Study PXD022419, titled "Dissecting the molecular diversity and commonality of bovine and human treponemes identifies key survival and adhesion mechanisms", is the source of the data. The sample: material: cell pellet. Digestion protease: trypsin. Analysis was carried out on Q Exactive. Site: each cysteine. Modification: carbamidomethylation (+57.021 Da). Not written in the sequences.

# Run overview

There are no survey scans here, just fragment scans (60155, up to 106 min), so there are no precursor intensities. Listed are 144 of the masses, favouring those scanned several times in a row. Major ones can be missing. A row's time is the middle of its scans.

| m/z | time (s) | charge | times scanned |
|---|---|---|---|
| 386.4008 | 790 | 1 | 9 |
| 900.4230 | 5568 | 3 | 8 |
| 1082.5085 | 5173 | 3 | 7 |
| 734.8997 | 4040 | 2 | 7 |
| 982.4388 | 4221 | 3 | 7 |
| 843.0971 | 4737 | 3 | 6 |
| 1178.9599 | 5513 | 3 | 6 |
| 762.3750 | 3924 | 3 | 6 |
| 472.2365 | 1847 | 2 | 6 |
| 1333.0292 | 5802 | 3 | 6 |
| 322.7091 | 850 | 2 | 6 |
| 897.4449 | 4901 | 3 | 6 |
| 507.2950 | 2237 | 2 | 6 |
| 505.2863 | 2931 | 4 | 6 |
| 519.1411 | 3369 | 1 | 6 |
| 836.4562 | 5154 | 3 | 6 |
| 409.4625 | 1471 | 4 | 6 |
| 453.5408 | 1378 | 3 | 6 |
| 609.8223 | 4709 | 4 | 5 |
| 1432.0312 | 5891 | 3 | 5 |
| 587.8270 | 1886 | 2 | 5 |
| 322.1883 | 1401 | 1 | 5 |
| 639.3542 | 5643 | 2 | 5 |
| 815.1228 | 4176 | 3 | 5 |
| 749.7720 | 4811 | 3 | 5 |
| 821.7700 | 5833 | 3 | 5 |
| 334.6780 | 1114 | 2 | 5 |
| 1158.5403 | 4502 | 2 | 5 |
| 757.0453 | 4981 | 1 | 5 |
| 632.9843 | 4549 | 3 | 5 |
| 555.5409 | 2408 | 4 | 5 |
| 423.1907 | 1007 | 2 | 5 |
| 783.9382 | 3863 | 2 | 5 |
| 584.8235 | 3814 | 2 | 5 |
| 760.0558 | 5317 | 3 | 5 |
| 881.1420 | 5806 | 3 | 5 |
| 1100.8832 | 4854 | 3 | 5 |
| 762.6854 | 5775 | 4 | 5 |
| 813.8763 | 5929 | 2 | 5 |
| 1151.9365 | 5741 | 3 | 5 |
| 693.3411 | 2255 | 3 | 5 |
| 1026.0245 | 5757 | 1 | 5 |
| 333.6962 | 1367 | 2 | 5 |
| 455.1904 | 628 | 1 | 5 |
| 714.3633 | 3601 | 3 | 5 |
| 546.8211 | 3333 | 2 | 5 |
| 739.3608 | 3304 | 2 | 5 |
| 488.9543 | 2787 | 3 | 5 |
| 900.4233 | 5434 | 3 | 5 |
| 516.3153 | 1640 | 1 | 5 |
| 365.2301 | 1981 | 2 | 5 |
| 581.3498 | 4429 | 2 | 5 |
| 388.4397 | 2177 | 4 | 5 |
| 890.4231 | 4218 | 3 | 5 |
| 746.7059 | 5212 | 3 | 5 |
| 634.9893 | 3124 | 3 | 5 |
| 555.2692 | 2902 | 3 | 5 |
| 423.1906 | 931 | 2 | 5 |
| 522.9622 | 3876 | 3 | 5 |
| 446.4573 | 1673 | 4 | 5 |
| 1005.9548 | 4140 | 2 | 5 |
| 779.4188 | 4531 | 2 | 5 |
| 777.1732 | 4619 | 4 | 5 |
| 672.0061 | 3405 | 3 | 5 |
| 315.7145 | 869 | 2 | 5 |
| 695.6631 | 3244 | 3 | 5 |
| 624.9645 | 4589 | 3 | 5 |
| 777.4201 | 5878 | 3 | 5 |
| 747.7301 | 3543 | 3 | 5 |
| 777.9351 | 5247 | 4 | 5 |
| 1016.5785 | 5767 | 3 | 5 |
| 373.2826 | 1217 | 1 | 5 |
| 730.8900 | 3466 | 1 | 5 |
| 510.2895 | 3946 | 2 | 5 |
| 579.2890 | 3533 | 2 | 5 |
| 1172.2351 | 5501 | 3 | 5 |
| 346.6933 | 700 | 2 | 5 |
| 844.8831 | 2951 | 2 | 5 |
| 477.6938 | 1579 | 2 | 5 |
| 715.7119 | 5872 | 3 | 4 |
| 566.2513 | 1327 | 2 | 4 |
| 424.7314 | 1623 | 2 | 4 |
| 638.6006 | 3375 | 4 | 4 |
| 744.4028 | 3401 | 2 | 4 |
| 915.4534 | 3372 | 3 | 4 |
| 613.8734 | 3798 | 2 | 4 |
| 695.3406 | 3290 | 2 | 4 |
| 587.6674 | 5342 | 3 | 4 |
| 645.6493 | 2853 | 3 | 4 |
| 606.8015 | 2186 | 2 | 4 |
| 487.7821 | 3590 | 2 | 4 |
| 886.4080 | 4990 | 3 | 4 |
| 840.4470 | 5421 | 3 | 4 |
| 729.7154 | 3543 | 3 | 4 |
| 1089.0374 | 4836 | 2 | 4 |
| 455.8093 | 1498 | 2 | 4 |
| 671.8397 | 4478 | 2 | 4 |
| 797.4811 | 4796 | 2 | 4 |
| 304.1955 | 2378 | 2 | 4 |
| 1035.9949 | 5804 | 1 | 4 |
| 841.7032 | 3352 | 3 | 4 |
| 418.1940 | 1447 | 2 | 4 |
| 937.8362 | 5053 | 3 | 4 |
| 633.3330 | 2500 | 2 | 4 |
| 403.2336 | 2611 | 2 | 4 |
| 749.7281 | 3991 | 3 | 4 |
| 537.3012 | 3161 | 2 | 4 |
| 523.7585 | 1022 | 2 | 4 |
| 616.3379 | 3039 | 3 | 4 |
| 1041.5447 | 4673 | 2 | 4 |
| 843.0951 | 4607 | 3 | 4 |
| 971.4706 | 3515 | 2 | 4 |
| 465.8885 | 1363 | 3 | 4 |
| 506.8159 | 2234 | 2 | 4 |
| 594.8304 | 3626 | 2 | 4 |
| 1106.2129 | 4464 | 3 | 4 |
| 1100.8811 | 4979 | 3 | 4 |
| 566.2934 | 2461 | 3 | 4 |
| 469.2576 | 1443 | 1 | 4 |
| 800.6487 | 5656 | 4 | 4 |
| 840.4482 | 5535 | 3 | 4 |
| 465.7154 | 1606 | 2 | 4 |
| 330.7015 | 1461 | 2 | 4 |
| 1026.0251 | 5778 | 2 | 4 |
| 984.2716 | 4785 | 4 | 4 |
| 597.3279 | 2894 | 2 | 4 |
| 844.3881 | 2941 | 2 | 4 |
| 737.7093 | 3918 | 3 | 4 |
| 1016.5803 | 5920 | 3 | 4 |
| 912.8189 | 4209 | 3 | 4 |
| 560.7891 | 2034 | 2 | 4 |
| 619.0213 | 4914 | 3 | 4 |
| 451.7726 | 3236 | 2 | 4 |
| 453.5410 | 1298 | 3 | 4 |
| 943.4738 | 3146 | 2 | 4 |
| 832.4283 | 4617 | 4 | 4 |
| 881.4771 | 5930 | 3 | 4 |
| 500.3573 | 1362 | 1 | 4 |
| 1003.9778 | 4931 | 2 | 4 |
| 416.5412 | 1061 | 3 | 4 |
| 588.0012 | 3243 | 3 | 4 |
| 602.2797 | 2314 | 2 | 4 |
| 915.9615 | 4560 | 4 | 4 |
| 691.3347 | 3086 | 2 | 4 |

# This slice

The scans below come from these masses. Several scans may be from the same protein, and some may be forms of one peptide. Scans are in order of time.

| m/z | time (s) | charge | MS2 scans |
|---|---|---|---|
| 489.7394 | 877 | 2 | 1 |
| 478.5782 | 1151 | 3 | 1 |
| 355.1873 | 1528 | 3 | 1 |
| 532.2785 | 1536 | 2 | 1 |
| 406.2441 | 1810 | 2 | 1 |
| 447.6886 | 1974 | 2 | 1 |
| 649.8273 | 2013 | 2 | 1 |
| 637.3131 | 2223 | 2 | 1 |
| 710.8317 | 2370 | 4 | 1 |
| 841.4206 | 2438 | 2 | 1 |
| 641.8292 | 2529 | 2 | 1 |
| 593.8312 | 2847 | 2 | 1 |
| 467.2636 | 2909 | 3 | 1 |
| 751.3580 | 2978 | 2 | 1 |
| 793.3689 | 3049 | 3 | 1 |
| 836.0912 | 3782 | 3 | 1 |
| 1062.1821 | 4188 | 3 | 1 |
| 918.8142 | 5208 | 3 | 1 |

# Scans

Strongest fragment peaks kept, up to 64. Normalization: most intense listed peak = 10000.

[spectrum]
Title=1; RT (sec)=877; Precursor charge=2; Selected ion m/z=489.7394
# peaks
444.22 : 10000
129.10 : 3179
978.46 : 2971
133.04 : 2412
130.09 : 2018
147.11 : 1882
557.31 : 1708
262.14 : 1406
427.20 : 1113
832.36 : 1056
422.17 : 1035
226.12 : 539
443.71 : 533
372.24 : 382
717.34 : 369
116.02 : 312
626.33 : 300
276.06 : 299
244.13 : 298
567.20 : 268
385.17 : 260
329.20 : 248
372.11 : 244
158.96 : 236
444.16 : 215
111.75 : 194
Marked peaks:
| m/z | ion |
|---|---|
| 147.11 | y1+ |
| 262.14 | y2+ |
| 422.17 | y3+ |
| 329.20 | b3+ |
| 444.22 | b4+ |
| 557.31 | b5+ |
| 717.34 | b6+ |
| 832.36 | b7+ |
| 129.10 | y1-H2O+ |
| 130.09 | y1-NH3+ |
| 244.13 | y2-H2O+ |
| 427.20 | b4-NH3+ |
| 978.46 | parent+ |
| 276.06 | CD internal |
| 133.04 | C(cam) immonium |
First choice: RTADICDK - 0.99
Protein: Glycerol kinase (glpK, A0A0B7GW15, Treponema phagedenis)

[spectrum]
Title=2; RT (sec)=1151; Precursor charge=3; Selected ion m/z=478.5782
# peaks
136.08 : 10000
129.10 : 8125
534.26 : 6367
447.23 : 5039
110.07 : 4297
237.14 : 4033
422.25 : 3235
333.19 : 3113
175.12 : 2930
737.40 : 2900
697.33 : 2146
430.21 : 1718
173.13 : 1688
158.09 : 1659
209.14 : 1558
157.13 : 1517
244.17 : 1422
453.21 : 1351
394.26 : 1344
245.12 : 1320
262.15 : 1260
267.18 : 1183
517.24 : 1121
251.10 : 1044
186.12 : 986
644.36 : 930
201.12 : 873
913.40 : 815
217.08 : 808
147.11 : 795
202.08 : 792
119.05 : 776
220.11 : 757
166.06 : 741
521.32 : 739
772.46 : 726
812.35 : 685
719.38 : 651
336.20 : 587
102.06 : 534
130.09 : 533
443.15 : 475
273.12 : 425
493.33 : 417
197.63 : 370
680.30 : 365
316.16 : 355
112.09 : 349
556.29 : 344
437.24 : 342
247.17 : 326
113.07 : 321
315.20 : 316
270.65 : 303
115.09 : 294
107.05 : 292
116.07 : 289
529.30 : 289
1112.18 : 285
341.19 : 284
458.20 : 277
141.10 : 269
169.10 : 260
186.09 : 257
Marked peaks:
| m/z | ion |
|---|---|
| 175.12 | y1+ |
| 262.15 | y2+ |
| 333.19 | y3+ |
| 447.23 | y4+ |
| 534.26 | y5+ |
| 697.33 | y6+ |
| 812.35 | y7+ |
| 913.40 | y8+ |
| 186.12 | b2+ |
| 422.25 | b4+ |
| 521.32 | b5+ |
| 737.40 | b7+ |
| 158.09 | y1-NH3+ |
| 245.12 | y2-NH3+ |
| 316.16 | y3-NH3+ |
| 430.21 | y4-NH3+ |
| 517.24 | y5-NH3+ |
| 680.30 | y6-NH3+ |
| 169.10 | b2-NH3+ |
| 267.18 | b3-H2O+ |
| 719.38 | b7-H2O+ |
| 394.26 | a4+ |
| 493.33 | a5+ |
| 173.13 | VT-CO internal |
| 186.09 | NA internal |
| 201.12 | VT internal |
| 202.08 | SN internal |
| 209.14 | VH-CO internal |
| 217.08 | TD internal |
| 237.14 | VH internal |
| 251.10 | YS internal |
| 273.12 | SNA internal |
| 336.20 | VHV internal |
| 453.21 | HVTD internal |
| 110.07 | H immonium |
| 112.09 | R-NH3 immonium |
| 136.08 | Y immonium |
First choice: GKVHVTDYSNASR - 0.99
Protein: Glycerol kinase (glpK, A0A0B7GW15, Treponema phagedenis)
Looks chimeric with: AIKSEIAPK, charge 2, m/z 478.79; its peaks: y1+ 147.11, y2+ 244.17, y3+ 315.20, b5+ 529.30, y6+ 644.36, y7+ 772.46

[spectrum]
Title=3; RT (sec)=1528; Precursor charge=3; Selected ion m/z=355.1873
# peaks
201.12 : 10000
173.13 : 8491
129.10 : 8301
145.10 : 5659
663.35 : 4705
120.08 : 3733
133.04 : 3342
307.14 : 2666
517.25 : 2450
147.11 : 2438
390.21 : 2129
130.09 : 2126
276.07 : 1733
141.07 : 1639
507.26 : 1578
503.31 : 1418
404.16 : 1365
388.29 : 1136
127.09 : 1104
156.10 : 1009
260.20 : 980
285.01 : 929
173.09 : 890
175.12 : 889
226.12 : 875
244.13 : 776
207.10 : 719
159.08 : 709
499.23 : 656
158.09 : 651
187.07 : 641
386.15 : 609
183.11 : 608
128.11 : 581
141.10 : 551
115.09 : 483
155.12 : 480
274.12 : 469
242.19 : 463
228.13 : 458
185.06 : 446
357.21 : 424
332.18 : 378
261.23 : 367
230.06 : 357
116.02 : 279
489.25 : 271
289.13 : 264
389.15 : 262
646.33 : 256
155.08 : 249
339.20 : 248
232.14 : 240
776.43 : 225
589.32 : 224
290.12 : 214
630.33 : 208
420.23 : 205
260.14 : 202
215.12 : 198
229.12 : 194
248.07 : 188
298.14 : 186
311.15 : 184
Marked peaks:
| m/z | ion |
|---|---|
| 147.11 | y1+ |
| 260.20 | y2+ |
| 388.29 | y3+ |
| 663.35 | y5+ |
| 332.18 | y5++ |
| 776.43 | y6+ |
| 173.09 | b2+ |
| 129.10 | y1-H2O+ |
| 130.09 | y1-NH3+ |
| 242.19 | y2-H2O+ |
| 646.33 | y5-NH3+ |
| 155.08 | b2-H2O+ |
| 145.10 | a2+ |
| 357.21 | DKL internal |
| 389.15 | DIC internal |
| 404.16 | CDK internal |
| 517.25 | ICDK internal |
| 133.04 | C(cam) immonium |
First choice: TADICDKLK - 0.99
Protein: Glycerol kinase (glpK, A0A0B7GW15, Treponema phagedenis)

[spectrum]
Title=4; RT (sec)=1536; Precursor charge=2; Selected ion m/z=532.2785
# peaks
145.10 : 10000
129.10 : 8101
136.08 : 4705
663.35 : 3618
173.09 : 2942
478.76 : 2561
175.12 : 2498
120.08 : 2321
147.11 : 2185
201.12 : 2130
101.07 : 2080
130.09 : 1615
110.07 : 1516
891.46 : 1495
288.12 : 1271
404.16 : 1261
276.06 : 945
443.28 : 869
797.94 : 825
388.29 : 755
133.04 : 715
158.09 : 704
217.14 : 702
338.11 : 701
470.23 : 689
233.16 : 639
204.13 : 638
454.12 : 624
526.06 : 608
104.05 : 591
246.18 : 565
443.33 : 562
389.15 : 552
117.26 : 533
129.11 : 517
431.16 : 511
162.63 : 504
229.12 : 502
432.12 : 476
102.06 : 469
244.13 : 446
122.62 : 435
The same neutral mass as scan 3, at another charge and at about the same time. Recurring here: scan 3's b2+, y1+, y3+ and y5+.
Marked peaks:
| m/z | ion |
|---|---|
| 147.11 | y1+ |
| 388.29 | y3+ |
| 663.35 | y5+ |
| 891.46 | y7+ |
| 173.09 | b2+ |
| 288.12 | b3+ |
| 129.10 | y1-H2O+ |
| 130.09 | y1-NH3+ |
| 145.10 | a2+ |
| 389.15 | DIC internal |
| 404.16 | CDK internal |
| 133.04 | C(cam) immonium |
First choice: TADICDKLK - 0.99
Protein: Glycerol kinase (glpK, A0A0B7GW15, Treponema phagedenis)

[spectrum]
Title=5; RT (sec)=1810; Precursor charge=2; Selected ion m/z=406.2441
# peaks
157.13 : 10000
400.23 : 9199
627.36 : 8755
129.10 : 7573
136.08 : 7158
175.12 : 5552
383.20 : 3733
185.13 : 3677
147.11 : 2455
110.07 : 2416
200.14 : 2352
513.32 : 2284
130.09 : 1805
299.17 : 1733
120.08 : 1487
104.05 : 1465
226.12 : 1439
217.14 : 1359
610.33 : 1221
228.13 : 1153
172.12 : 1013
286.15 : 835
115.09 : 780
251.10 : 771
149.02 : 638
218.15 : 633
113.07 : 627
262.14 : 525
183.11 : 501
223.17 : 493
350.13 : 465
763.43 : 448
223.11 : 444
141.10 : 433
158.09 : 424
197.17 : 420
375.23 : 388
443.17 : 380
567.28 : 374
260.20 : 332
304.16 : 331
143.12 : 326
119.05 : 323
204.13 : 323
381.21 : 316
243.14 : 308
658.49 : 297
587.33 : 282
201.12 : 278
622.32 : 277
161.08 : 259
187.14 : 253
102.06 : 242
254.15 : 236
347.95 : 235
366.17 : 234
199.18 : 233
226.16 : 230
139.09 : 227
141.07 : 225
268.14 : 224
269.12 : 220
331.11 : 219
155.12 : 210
Marked peaks:
| m/z | ion |
|---|---|
| 175.12 | y1+ |
| 400.23 | y3+ |
| 513.32 | y4+ |
| 627.36 | y5+ |
| 185.13 | b2+ |
| 299.17 | b3+ |
| 158.09 | y1-NH3+ |
| 286.15 | y2-NH3+ |
| 383.20 | y3-NH3+ |
| 610.33 | y5-NH3+ |
| 157.13 | a2+ |
| 200.14 | LN-CO internal |
| 226.12 | PQ internal |
| 228.13 | LN internal |
First choice: ALNIPQR - 0.95
Protein: Uncharacterized protein (FUT82_02535, A0AAE6IRR8, Treponema phagedenis)

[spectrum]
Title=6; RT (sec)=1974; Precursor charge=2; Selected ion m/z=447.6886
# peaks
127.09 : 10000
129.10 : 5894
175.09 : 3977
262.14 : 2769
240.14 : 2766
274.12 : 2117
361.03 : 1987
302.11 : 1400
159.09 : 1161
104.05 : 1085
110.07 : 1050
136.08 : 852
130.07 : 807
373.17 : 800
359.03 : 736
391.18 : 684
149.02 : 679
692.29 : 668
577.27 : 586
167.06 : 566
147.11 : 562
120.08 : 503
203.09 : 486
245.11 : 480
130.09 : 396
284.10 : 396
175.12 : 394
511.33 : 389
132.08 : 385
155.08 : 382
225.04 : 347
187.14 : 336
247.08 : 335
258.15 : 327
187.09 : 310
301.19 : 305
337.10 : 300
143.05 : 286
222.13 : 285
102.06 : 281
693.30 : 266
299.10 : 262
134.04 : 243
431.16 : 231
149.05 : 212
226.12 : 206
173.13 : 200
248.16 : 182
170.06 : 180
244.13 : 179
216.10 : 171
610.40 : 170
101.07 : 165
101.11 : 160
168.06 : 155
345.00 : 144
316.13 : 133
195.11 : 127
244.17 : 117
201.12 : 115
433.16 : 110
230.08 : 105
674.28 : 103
Marked peaks:
| m/z | ion |
|---|---|
| 134.04 | y1+ |
| 262.14 | y2+ |
| 391.18 | y3+ |
| 577.27 | y4+ |
| 692.29 | y5+ |
| 203.09 | b2+ |
| 244.13 | y2-H2O+ |
| 245.11 | y2-NH3+ |
| 373.17 | y3-H2O+ |
| 674.28 | y5-H2O+ |
| 175.09 | a2+ |
| 431.16 | DWE internal |
| 433.16 | MDW internal |
| 101.11 | K immonium |
| 102.06 | E immonium |
| 104.05 | M immonium |
| 159.09 | W immonium |
First choice: AMDWEKD - 0.99
Protein: Glycerol kinase (glpK, A0A0B7GW15, Treponema phagedenis)

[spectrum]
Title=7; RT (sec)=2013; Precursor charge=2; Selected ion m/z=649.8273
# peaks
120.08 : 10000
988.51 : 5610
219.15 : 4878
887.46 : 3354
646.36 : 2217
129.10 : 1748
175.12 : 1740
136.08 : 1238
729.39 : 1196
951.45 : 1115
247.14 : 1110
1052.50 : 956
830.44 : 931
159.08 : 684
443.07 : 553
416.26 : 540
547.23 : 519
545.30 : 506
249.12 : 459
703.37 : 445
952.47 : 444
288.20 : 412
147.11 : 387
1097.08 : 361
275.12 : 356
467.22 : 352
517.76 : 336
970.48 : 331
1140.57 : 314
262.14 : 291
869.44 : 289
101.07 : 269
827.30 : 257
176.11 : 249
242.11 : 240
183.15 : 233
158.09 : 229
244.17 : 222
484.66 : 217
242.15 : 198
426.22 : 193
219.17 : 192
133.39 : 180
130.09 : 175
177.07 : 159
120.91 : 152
Marked peaks:
| m/z | ion |
|---|---|
| 175.12 | y1+ |
| 288.20 | y2+ |
| 416.26 | y3+ |
| 545.30 | y4+ |
| 646.36 | y5+ |
| 951.45 | y8+ |
| 1052.50 | y9+ |
| 247.14 | b2+ |
| 158.09 | y1-NH3+ |
| 729.39 | y6-CH4SO+ |
| 830.44 | y7-CH4SO+ |
| 887.46 | y8-CH4SO+ |
| 467.22 | y8-H2O++ |
| 988.51 | y9-CH4SO+ |
| 517.76 | y9-H2O++ |
| 219.15 | a2+ |
| 159.08 | TG internal |
| 242.15 | QL internal |
| 249.12 | FT internal |
| 101.07 | Q immonium |
| 120.08 | F immonium |
First choice: VFTGTM[Oxidation]TEQLR - 0.99
Protein: Glycerol kinase (glpK, A0A0B7GW15, Treponema phagedenis)

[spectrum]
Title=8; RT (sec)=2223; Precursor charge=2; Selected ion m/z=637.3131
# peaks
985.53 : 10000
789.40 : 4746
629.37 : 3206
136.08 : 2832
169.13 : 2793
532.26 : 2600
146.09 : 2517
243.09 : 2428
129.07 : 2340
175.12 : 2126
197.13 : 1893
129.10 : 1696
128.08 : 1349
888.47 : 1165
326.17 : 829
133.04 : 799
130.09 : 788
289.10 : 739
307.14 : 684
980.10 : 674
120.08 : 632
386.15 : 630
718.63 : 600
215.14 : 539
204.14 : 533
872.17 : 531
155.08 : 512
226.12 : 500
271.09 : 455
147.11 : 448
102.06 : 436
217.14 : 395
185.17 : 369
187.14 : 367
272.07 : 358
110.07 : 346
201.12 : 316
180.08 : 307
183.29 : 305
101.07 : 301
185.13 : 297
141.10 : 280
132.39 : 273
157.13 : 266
Marked peaks:
| m/z | ion |
|---|---|
| 175.12 | y1+ |
| 629.37 | y6+ |
| 789.40 | y7+ |
| 888.47 | y8+ |
| 985.53 | y9+ |
| 289.10 | b2+ |
| 386.15 | b3+ |
| 271.09 | b2-H2O+ |
| 272.07 | b2-NH3+ |
| 101.07 | a1+ |
| 169.13 | PV-CO internal |
| 197.13 | PV internal |
| 133.04 | C(cam) immonium |
First choice: QCPVCGGNLLR - 0.99
Protein: Uncharacterized protein (FUT82_02535, A0AAE6IRR8, Treponema phagedenis)

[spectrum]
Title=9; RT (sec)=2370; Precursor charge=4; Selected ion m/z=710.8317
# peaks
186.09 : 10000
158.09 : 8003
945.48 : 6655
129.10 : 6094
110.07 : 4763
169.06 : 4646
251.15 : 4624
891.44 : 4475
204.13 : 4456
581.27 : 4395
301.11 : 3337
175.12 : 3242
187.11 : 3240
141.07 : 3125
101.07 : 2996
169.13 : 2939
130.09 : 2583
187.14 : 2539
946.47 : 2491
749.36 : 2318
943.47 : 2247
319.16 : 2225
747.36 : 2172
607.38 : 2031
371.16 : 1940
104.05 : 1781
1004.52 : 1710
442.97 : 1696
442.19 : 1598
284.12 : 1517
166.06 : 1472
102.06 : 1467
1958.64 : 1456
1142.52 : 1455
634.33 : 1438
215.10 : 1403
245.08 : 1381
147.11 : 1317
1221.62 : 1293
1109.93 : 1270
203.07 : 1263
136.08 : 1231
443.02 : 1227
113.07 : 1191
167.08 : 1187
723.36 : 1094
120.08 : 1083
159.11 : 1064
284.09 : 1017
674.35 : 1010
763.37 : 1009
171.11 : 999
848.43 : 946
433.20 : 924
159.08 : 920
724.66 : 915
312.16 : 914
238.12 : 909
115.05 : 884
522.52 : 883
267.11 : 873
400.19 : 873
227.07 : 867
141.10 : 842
Marked peaks:
| m/z | ion |
|---|---|
| 175.12 | y1+ |
| 634.33 | y5+ |
| 763.37 | y6+ |
| 891.44 | y7+ |
| 1004.52 | y8+ |
| 723.36 | y13++ |
| 251.15 | b2+ |
| 581.27 | b5+ |
| 158.09 | y1-NH3+ |
| 371.16 | PSAD internal |
| 442.19 | NPTE internal |
| 101.07 | Q immonium |
| 102.06 | E immonium |
| 104.05 | M immonium |
| 110.07 | H immonium |
First choice: IHESNPTENNQMPSADAIQEAEMKR - 0.90
Protein: Uncharacterized protein (FUT82_13820, A0A0B7GT47, Treponema phagedenis)

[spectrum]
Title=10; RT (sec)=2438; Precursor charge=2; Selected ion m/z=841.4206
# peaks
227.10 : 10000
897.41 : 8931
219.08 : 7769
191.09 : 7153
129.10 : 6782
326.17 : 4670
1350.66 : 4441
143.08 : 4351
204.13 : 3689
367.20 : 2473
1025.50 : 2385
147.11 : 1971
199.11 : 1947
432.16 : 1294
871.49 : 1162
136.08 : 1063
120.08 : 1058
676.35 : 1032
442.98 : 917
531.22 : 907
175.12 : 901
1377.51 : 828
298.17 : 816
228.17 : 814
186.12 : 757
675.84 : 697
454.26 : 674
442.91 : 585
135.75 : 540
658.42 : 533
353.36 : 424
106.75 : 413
Marked peaks:
| m/z | ion |
|---|---|
| 147.11 | y1+ |
| 204.13 | y2+ |
| 367.20 | y3+ |
| 897.41 | y8+ |
| 1025.50 | y9+ |
| 1350.66 | y12+ |
| 675.84 | y12++ |
| 219.08 | b2+ |
| 129.10 | y1-H2O+ |
| 186.12 | y2-H2O+ |
| 191.09 | a2+ |
| 199.11 | PE-CO internal |
| 227.10 | PE internal |
| 228.17 | VK internal |
| 326.17 | PEV internal |
| 432.16 | PSSC internal |
| 454.26 | PEVK internal |
| 531.22 | PSSCV internal |
| 136.08 | Y immonium |
First choice: SMLPEVKPSSCVYGK - 0.99
Protein: Glycerol kinase (glpK, A0A0B7GW15, Treponema phagedenis)

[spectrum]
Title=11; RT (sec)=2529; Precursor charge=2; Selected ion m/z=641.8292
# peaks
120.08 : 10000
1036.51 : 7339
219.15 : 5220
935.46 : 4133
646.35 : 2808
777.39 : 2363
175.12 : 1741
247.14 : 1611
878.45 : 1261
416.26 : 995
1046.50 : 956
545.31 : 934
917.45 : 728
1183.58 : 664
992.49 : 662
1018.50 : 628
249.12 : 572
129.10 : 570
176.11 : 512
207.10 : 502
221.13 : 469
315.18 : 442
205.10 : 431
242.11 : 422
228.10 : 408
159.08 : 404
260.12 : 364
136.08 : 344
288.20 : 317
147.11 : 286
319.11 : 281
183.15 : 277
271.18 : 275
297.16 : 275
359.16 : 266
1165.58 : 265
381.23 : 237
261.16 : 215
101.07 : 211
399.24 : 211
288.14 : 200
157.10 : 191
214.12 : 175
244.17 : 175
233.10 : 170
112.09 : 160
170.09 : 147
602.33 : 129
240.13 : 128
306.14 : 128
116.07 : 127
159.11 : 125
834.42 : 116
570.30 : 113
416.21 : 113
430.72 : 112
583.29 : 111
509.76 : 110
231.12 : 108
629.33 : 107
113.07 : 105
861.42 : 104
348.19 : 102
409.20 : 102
Compared with scan 7, the neutral mass is about 16.00 Da lighter. The peaks in common include scan 7's b2+, y1+, y2+, y3+, y4+ and y5+. Shifted by that mass: scan 7's y8+ to 935.46, y9+ to 1036.51.
Marked peaks:
| m/z | ion |
|---|---|
| 175.12 | y1+ |
| 288.20 | y2+ |
| 416.26 | y3+ |
| 545.31 | y4+ |
| 646.35 | y5+ |
| 777.39 | y6+ |
| 878.45 | y7+ |
| 935.46 | y8+ |
| 1036.51 | y9+ |
| 1183.58 | y10+ |
| 247.14 | b2+ |
| 348.19 | b3+ |
| 271.18 | y2-NH3+ |
| 399.24 | y3-NH3+ |
| 629.33 | y5-NH3+ |
| 861.42 | y7-NH3+ |
| 430.72 | y7-H2O++ |
| 917.45 | y8-H2O+ |
| 1018.50 | y9-H2O+ |
| 509.76 | y9-H2O++ |
| 1165.58 | y10-H2O+ |
| 583.29 | y10-H2O++ |
| 219.15 | a2+ |
| 159.08 | TG internal |
| 205.10 | TM-CO internal |
| 221.13 | FT-CO internal |
| 231.12 | FT-H2O internal |
| 233.10 | TM internal |
| 242.11 | TGT-H2O internal |
| 249.12 | FT internal |
| 260.12 | TGT internal |
| 288.14 | FTG-H2O internal |
| 306.14 | FTG internal |
| 359.16 | TEQ internal |
| 101.07 | Q immonium |
| 112.09 | R-NH3 immonium |
| 120.08 | F immonium |
First choice: VFTGTMTEQLR - 0.99
Protein: Glycerol kinase (glpK, A0A0B7GW15, Treponema phagedenis)

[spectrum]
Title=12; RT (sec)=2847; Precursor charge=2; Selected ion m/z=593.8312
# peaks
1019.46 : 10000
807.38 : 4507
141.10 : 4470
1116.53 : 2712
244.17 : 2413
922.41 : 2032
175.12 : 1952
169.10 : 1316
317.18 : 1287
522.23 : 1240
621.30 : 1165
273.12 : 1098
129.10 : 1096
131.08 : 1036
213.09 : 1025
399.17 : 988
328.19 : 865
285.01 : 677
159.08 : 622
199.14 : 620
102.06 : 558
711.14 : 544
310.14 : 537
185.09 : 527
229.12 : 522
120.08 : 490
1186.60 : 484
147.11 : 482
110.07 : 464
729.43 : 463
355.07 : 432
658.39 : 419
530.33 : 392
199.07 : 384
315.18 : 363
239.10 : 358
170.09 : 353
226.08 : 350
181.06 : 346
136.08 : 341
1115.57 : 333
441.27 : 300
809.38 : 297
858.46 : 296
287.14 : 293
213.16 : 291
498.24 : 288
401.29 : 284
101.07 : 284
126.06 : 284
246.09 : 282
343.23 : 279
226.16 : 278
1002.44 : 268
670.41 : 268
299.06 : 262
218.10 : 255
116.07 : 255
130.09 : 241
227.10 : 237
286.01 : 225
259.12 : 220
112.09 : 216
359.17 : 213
Marked peaks:
| m/z | ion |
|---|---|
| 147.11 | y1+ |
| 244.17 | y2+ |
| 343.23 | y3+ |
| 670.41 | y6+ |
| 159.08 | b2+ |
| 273.12 | b3+ |
| 129.10 | y1-H2O+ |
| 130.09 | y1-NH3+ |
| 226.16 | y2-H2O+ |
| 131.08 | a2+ |
| 102.06 | E immonium |
First choice: SANMIVVEVPK - 0.90
Protein: Uncharacterized protein (FUT82_13820, A0A0B7GT47, Treponema phagedenis)
Looks chimeric with: APPDWVSMER, charge 2, m/z 594.28; its peaks: b2+ 169.10, y1+ 175.12, y4+ 522.23, y5+ 621.30, y6+ 807.38, y7+ 922.41, y8+ 1019.46

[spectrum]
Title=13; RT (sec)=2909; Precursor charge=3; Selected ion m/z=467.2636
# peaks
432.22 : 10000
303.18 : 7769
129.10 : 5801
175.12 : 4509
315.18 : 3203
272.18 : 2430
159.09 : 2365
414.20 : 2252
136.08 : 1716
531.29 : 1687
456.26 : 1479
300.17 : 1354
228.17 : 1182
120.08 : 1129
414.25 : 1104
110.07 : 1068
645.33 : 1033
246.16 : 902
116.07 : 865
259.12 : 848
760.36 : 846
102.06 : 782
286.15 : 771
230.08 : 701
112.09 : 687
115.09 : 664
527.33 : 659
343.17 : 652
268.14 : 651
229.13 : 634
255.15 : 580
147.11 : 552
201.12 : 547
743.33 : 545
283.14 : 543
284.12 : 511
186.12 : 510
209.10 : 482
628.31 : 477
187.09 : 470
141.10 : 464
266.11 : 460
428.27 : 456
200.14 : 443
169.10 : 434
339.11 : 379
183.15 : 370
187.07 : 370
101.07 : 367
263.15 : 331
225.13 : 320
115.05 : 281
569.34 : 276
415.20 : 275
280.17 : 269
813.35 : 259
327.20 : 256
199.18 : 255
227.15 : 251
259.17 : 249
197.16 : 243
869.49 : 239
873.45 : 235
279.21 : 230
Marked peaks:
| m/z | ion |
|---|---|
| 175.12 | y1+ |
| 246.16 | y2+ |
| 303.18 | y3+ |
| 432.22 | y4+ |
| 531.29 | y5+ |
| 645.33 | y6+ |
| 760.36 | y7+ |
| 873.45 | y8+ |
| 228.17 | b2+ |
| 414.25 | b3+ |
| 527.33 | b4+ |
| 869.49 | b7+ |
| 229.13 | y2-NH3+ |
| 286.15 | y3-NH3+ |
| 414.20 | y4-H2O+ |
| 415.20 | y4-NH3+ |
| 628.31 | y6-NH3+ |
| 743.33 | y7-NH3+ |
| 187.07 | EG internal |
| 230.08 | DN internal |
| 272.18 | WI-CO internal |
| 300.17 | WI internal |
| 315.18 | KW internal |
| 428.27 | KWI internal |
| 102.06 | E immonium |
| 112.09 | R-NH3 immonium |
| 159.09 | W immonium |
First choice: VKWILDNVEGAR - 0.98
Protein: Glycerol kinase (glpK, A0A0B7GW15, Treponema phagedenis)

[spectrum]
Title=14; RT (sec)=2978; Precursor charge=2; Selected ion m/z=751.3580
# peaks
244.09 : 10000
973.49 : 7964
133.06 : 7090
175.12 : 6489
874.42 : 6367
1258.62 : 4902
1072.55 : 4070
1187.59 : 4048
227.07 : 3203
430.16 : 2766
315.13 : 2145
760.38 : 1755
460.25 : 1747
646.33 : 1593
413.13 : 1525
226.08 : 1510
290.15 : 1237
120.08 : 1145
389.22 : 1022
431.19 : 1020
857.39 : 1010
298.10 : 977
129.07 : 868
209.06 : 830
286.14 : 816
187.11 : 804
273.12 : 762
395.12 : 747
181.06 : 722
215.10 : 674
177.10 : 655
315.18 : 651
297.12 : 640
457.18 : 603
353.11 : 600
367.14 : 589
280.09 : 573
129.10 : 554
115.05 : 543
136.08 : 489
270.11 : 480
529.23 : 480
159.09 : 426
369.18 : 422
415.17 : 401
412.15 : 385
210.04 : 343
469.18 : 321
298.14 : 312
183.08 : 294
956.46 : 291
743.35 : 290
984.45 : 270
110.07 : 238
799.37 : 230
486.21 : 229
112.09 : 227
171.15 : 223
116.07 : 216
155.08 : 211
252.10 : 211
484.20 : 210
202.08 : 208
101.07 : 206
Marked peaks:
| m/z | ion |
|---|---|
| 175.12 | y1+ |
| 290.15 | y2+ |
| 389.22 | y3+ |
| 460.25 | y4+ |
| 646.33 | y5+ |
| 760.38 | y6+ |
| 874.42 | y7+ |
| 973.49 | y8+ |
| 1072.55 | y9+ |
| 1187.59 | y10+ |
| 1258.62 | y11+ |
| 244.09 | b2+ |
| 315.13 | b3+ |
| 430.16 | b4+ |
| 529.23 | b5+ |
| 273.12 | y2-NH3+ |
| 743.35 | y6-NH3+ |
| 857.39 | y7-NH3+ |
| 956.46 | y8-NH3+ |
| 226.08 | b2-H2O+ |
| 227.07 | b2-NH3+ |
| 297.12 | b3-H2O+ |
| 298.10 | b3-NH3+ |
| 412.15 | b4-H2O+ |
| 413.13 | b4-NH3+ |
| 187.11 | DV-CO internal |
| 215.10 | DV internal |
| 286.14 | ADV internal |
| 415.17 | NNW internal |
| 486.21 | NNWA internal |
| 101.07 | Q immonium |
| 112.09 | R-NH3 immonium |
| 159.09 | W immonium |
First choice: DQADVVNNWAVDR - 0.99
Protein: Glycerol kinase (glpK, A0A0B7GW15, Treponema phagedenis)

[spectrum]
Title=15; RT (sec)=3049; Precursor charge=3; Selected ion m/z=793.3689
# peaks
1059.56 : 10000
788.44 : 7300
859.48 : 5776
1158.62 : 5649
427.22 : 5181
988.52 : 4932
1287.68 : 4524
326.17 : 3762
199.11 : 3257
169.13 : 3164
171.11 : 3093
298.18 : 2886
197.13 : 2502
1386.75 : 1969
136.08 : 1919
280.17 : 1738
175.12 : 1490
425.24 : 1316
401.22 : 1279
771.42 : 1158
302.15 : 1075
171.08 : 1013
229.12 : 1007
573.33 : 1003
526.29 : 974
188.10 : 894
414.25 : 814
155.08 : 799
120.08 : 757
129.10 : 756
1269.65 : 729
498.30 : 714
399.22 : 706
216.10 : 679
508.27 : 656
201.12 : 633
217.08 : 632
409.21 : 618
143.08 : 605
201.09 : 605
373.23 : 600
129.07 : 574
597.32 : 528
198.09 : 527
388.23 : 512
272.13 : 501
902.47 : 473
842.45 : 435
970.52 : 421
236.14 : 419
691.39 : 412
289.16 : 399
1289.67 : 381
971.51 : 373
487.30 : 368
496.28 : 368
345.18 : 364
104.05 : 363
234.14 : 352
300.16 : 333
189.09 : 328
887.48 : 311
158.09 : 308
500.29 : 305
Marked peaks:
| m/z | ion |
|---|---|
| 234.14 | y2+ |
| 573.33 | y5+ |
| 887.48 | y8+ |
| 988.52 | y9+ |
| 216.10 | b2+ |
| 129.10 | y1-H2O+ |
| 345.18 | y3-H2O+ |
| 970.52 | y9-H2O+ |
| 971.51 | y9-NH3+ |
| 198.09 | b2-H2O+ |
| 188.10 | a2+ |
| 104.05 | M immonium |
| 120.08 | F immonium |
| 136.08 | Y immonium |
First choice: NTYGTGCFMLMNTGEKPIESK - 0.90
Protein: Glycerol kinase (glpK, A0A0B7GW15, Treponema phagedenis)
Looks chimeric with: TPVEVAEAPGFVVNR, charge 2, m/z 792.93; its peaks: y1+ 175.12, b2+ 199.11, y2+ 289.16, b3+ 298.18, y3+ 388.23, b4+ 427.22, y4+ 487.30, b5+ 526.29, b6+ 597.32, y6+ 691.39, y7+ 788.44, y8+ 859.48, y10+ 1059.56, y11+ 1158.62

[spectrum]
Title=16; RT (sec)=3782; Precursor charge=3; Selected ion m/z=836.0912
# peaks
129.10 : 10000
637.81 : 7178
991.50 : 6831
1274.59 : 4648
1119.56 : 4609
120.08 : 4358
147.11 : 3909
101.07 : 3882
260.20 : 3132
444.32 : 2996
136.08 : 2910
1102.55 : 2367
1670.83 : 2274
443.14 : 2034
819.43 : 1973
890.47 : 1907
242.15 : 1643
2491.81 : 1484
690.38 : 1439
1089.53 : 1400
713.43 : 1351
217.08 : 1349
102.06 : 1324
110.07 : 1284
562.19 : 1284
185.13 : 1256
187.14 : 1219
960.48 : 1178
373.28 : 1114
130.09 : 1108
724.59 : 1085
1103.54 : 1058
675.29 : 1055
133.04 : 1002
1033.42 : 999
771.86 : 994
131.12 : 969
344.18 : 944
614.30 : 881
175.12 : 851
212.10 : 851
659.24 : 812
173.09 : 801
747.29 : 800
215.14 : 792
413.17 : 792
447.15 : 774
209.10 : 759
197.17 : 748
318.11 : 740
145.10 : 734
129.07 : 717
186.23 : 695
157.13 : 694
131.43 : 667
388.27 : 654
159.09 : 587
Marked peaks:
| m/z | ion |
|---|---|
| 147.11 | y1+ |
| 260.20 | y2+ |
| 373.28 | y3+ |
| 187.14 | y3++ |
| 444.32 | y4+ |
| 690.38 | y6+ |
| 819.43 | y7+ |
| 890.47 | y8+ |
| 991.50 | y9+ |
| 1119.56 | y10+ |
| 713.43 | b6+ |
| 960.48 | b8+ |
| 1089.53 | b9+ |
| 1274.59 | b11+ |
| 637.81 | b11++ |
| 129.10 | y1-H2O+ |
| 130.09 | y1-NH3+ |
| 1102.55 | y10-NH3+ |
| 1670.83 | b15-NH3+ |
| 145.10 | TA-CO internal |
| 157.13 | AI-CO internal |
| 173.09 | TA internal |
| 185.13 | AI internal |
| 215.14 | LT internal |
| 217.08 | SE internal |
| 242.15 | LQ internal |
| 318.11 | MDA internal |
| 344.18 | LTE internal |
| 447.15 | AEMD internal |
| 101.07 | Q immonium |
| 102.06 | E immonium |
| 133.04 | C(cam) immonium |
First choice: KLTELQCSENAIQTAEMDALLK - 0.99
Protein: Uncharacterized protein (FUT82_13820, A0A0B7GT47, Treponema phagedenis)

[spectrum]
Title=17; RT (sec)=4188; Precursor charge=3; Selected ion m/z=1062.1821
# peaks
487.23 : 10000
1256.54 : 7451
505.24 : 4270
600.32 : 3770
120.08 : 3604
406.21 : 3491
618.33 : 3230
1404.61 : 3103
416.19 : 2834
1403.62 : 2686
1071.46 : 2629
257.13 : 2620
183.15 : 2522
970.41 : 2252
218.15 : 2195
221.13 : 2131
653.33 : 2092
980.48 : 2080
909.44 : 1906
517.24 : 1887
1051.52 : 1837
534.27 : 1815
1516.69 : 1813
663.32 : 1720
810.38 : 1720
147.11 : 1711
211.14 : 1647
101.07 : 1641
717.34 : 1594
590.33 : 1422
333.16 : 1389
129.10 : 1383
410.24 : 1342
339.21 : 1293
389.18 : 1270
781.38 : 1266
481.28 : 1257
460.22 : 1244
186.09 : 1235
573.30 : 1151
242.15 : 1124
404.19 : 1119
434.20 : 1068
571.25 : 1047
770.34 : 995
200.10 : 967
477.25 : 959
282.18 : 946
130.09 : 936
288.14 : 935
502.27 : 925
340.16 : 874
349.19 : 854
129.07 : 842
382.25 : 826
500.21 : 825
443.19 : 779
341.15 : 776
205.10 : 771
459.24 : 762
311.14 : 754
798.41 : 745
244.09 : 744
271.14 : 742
Marked peaks:
| m/z | ion |
|---|---|
| 147.11 | y1+ |
| 218.15 | y2+ |
| 349.19 | y3+ |
| 406.21 | y4+ |
| 534.27 | y5+ |
| 663.32 | y6+ |
| 810.38 | y7+ |
| 970.41 | y8+ |
| 1071.46 | y9+ |
| 1256.54 | y11+ |
| 1403.62 | y12+ |
| 1516.69 | y13+ |
| 434.20 | b5+ |
| 505.24 | b6+ |
| 618.33 | b7+ |
| 129.10 | y1-H2O+ |
| 130.09 | y1-NH3+ |
| 517.24 | y5-NH3+ |
| 288.14 | b3-H2O+ |
| 416.19 | b5-H2O+ |
| 487.23 | b6-H2O+ |
| 600.32 | b7-H2O+ |
| 221.13 | a2+ |
| 477.25 | a6+ |
| 590.33 | a7+ |
| 129.07 | GA internal |
| 183.15 | IP-CO internal |
| 186.09 | GQ internal |
| 200.10 | QA internal |
| 205.10 | FG internal |
| 211.14 | IP internal |
| 242.15 | IAG internal |
| 244.09 | DQ internal |
| 257.13 | QQ internal |
| 271.14 | QAA internal |
| 282.18 | AIP internal |
| 333.16 | FGQ internal |
| 339.21 | PIAG internal |
| 410.24 | PIAGA internal |
| 443.19 | DQQA internal |
| 481.28 | PIAGAA internal |
| 101.07 | Q immonium |
| 120.08 | F immonium |
| 1404.61 | y12+ iso1 |
First choice: TFGGAAIPIAGAAGDQQAALFGQTCFEQGMAK - 0.90
Protein: Glycerol kinase (glpK, A0A0B7GW15, Treponema phagedenis)

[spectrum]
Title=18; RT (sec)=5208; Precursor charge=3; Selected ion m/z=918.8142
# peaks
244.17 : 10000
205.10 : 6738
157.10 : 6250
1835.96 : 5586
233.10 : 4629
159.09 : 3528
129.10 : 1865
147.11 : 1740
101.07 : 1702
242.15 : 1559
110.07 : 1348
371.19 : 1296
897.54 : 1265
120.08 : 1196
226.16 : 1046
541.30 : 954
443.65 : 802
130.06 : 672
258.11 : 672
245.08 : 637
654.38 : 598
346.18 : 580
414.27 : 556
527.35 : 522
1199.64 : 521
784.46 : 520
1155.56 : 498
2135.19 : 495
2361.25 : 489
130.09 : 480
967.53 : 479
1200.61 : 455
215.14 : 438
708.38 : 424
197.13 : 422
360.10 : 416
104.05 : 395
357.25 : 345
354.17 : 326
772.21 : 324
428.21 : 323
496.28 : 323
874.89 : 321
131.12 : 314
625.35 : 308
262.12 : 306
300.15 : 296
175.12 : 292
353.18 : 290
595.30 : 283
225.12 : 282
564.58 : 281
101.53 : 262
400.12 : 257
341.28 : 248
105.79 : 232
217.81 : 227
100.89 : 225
Marked peaks:
| m/z | ion |
|---|---|
| 147.11 | y1+ |
| 244.17 | y2+ |
| 357.25 | y3+ |
| 414.27 | y4+ |
| 527.35 | y5+ |
| 784.46 | y7+ |
| 897.54 | y8+ |
| 233.10 | b2+ |
| 346.18 | b3+ |
| 1199.64 | b10+ |
| 129.10 | y1-H2O+ |
| 130.09 | y1-NH3+ |
| 226.16 | y2-H2O+ |
| 205.10 | a2+ |
| 197.13 | TL-H2O internal |
| 215.14 | TL internal |
| 242.15 | LQ internal |
| 245.08 | DE internal |
| 258.11 | QE internal |
| 262.12 | FN internal |
| 300.15 | ELG internal |
| 353.18 | LQE-H2O internal |
| 360.10 | DDE internal |
| 371.19 | LQE internal |
| 101.07 | Q immonium |
| 104.05 | M immonium |
| 110.07 | H immonium |
| 120.08 | F immonium |
| 159.09 | W immonium |
First choice: TMLFNIHTLQWDDEILQELGIPK - 0.90
Protein: Glycerol kinase (glpK, A0A0B7GW15, Treponema phagedenis)

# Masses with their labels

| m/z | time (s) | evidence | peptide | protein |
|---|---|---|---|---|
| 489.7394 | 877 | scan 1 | RTADICDK | glpK |
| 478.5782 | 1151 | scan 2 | GKVHVTDYSNASR | glpK |
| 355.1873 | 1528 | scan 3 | TADICDKLK | glpK |
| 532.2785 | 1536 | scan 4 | TADICDKLK | glpK |
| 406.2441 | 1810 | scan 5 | ALNIPQR | Uncharacterized protein (A0AAE6IRR8) |
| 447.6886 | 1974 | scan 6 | AMDWEKD | glpK |
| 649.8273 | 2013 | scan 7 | VFTGTM[Oxidation]TEQLR | glpK |
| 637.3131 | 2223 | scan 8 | QCPVCGGNLLR | Uncharacterized protein (A0AAE6IRR8) |
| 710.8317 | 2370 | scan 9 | IHESNPTENNQMPSADAIQEAEMKR | Uncharacterized protein (A0A0B7GT47) |
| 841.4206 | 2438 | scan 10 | SMLPEVKPSSCVYGK | glpK |
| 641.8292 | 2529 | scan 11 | VFTGTMTEQLR | glpK |
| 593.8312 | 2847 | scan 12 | SANMIVVEVPK | Uncharacterized protein (A0A0B7GT47) |
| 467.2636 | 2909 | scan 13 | VKWILDNVEGAR | glpK |
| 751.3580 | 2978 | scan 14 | DQADVVNNWAVDR | glpK |
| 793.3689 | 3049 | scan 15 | NTYGTGCFMLMNTGEKPIESK | glpK |
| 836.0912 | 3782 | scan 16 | KLTELQCSENAIQTAEMDALLK | Uncharacterized protein (A0A0B7GT47) |
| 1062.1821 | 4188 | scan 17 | TFGGAAIPIAGAAGDQQAALFGQTCFEQGMAK | glpK |
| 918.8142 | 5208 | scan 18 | TMLFNIHTLQWDDEILQELGIPK | glpK |

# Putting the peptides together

- Scans 1, 2, 3, 4, 6, 7, 10, 11, 13, 14, 15, 17 and 18: 11 peptides of Glycerol kinase (glpK, A0A0B7GW15, Treponema phagedenis). These scans cover residues 106-115, 140-151, 175-225, 230-282, 455-478 and 492-498 of its 498 residues.
- Scans 5 and 8: 2 peptides of Uncharacterized protein (FUT82_02535, A0AAE6IRR8, Treponema phagedenis). These scans cover residues 5-15 and 83-89 of its 155 residues.
- Scans 9, 12 and 16: 3 peptides of Uncharacterized protein (FUT82_13820, A0A0B7GT47, Treponema phagedenis). These scans cover residues 31-41, 181-202 and 217-241 of its 255 residues.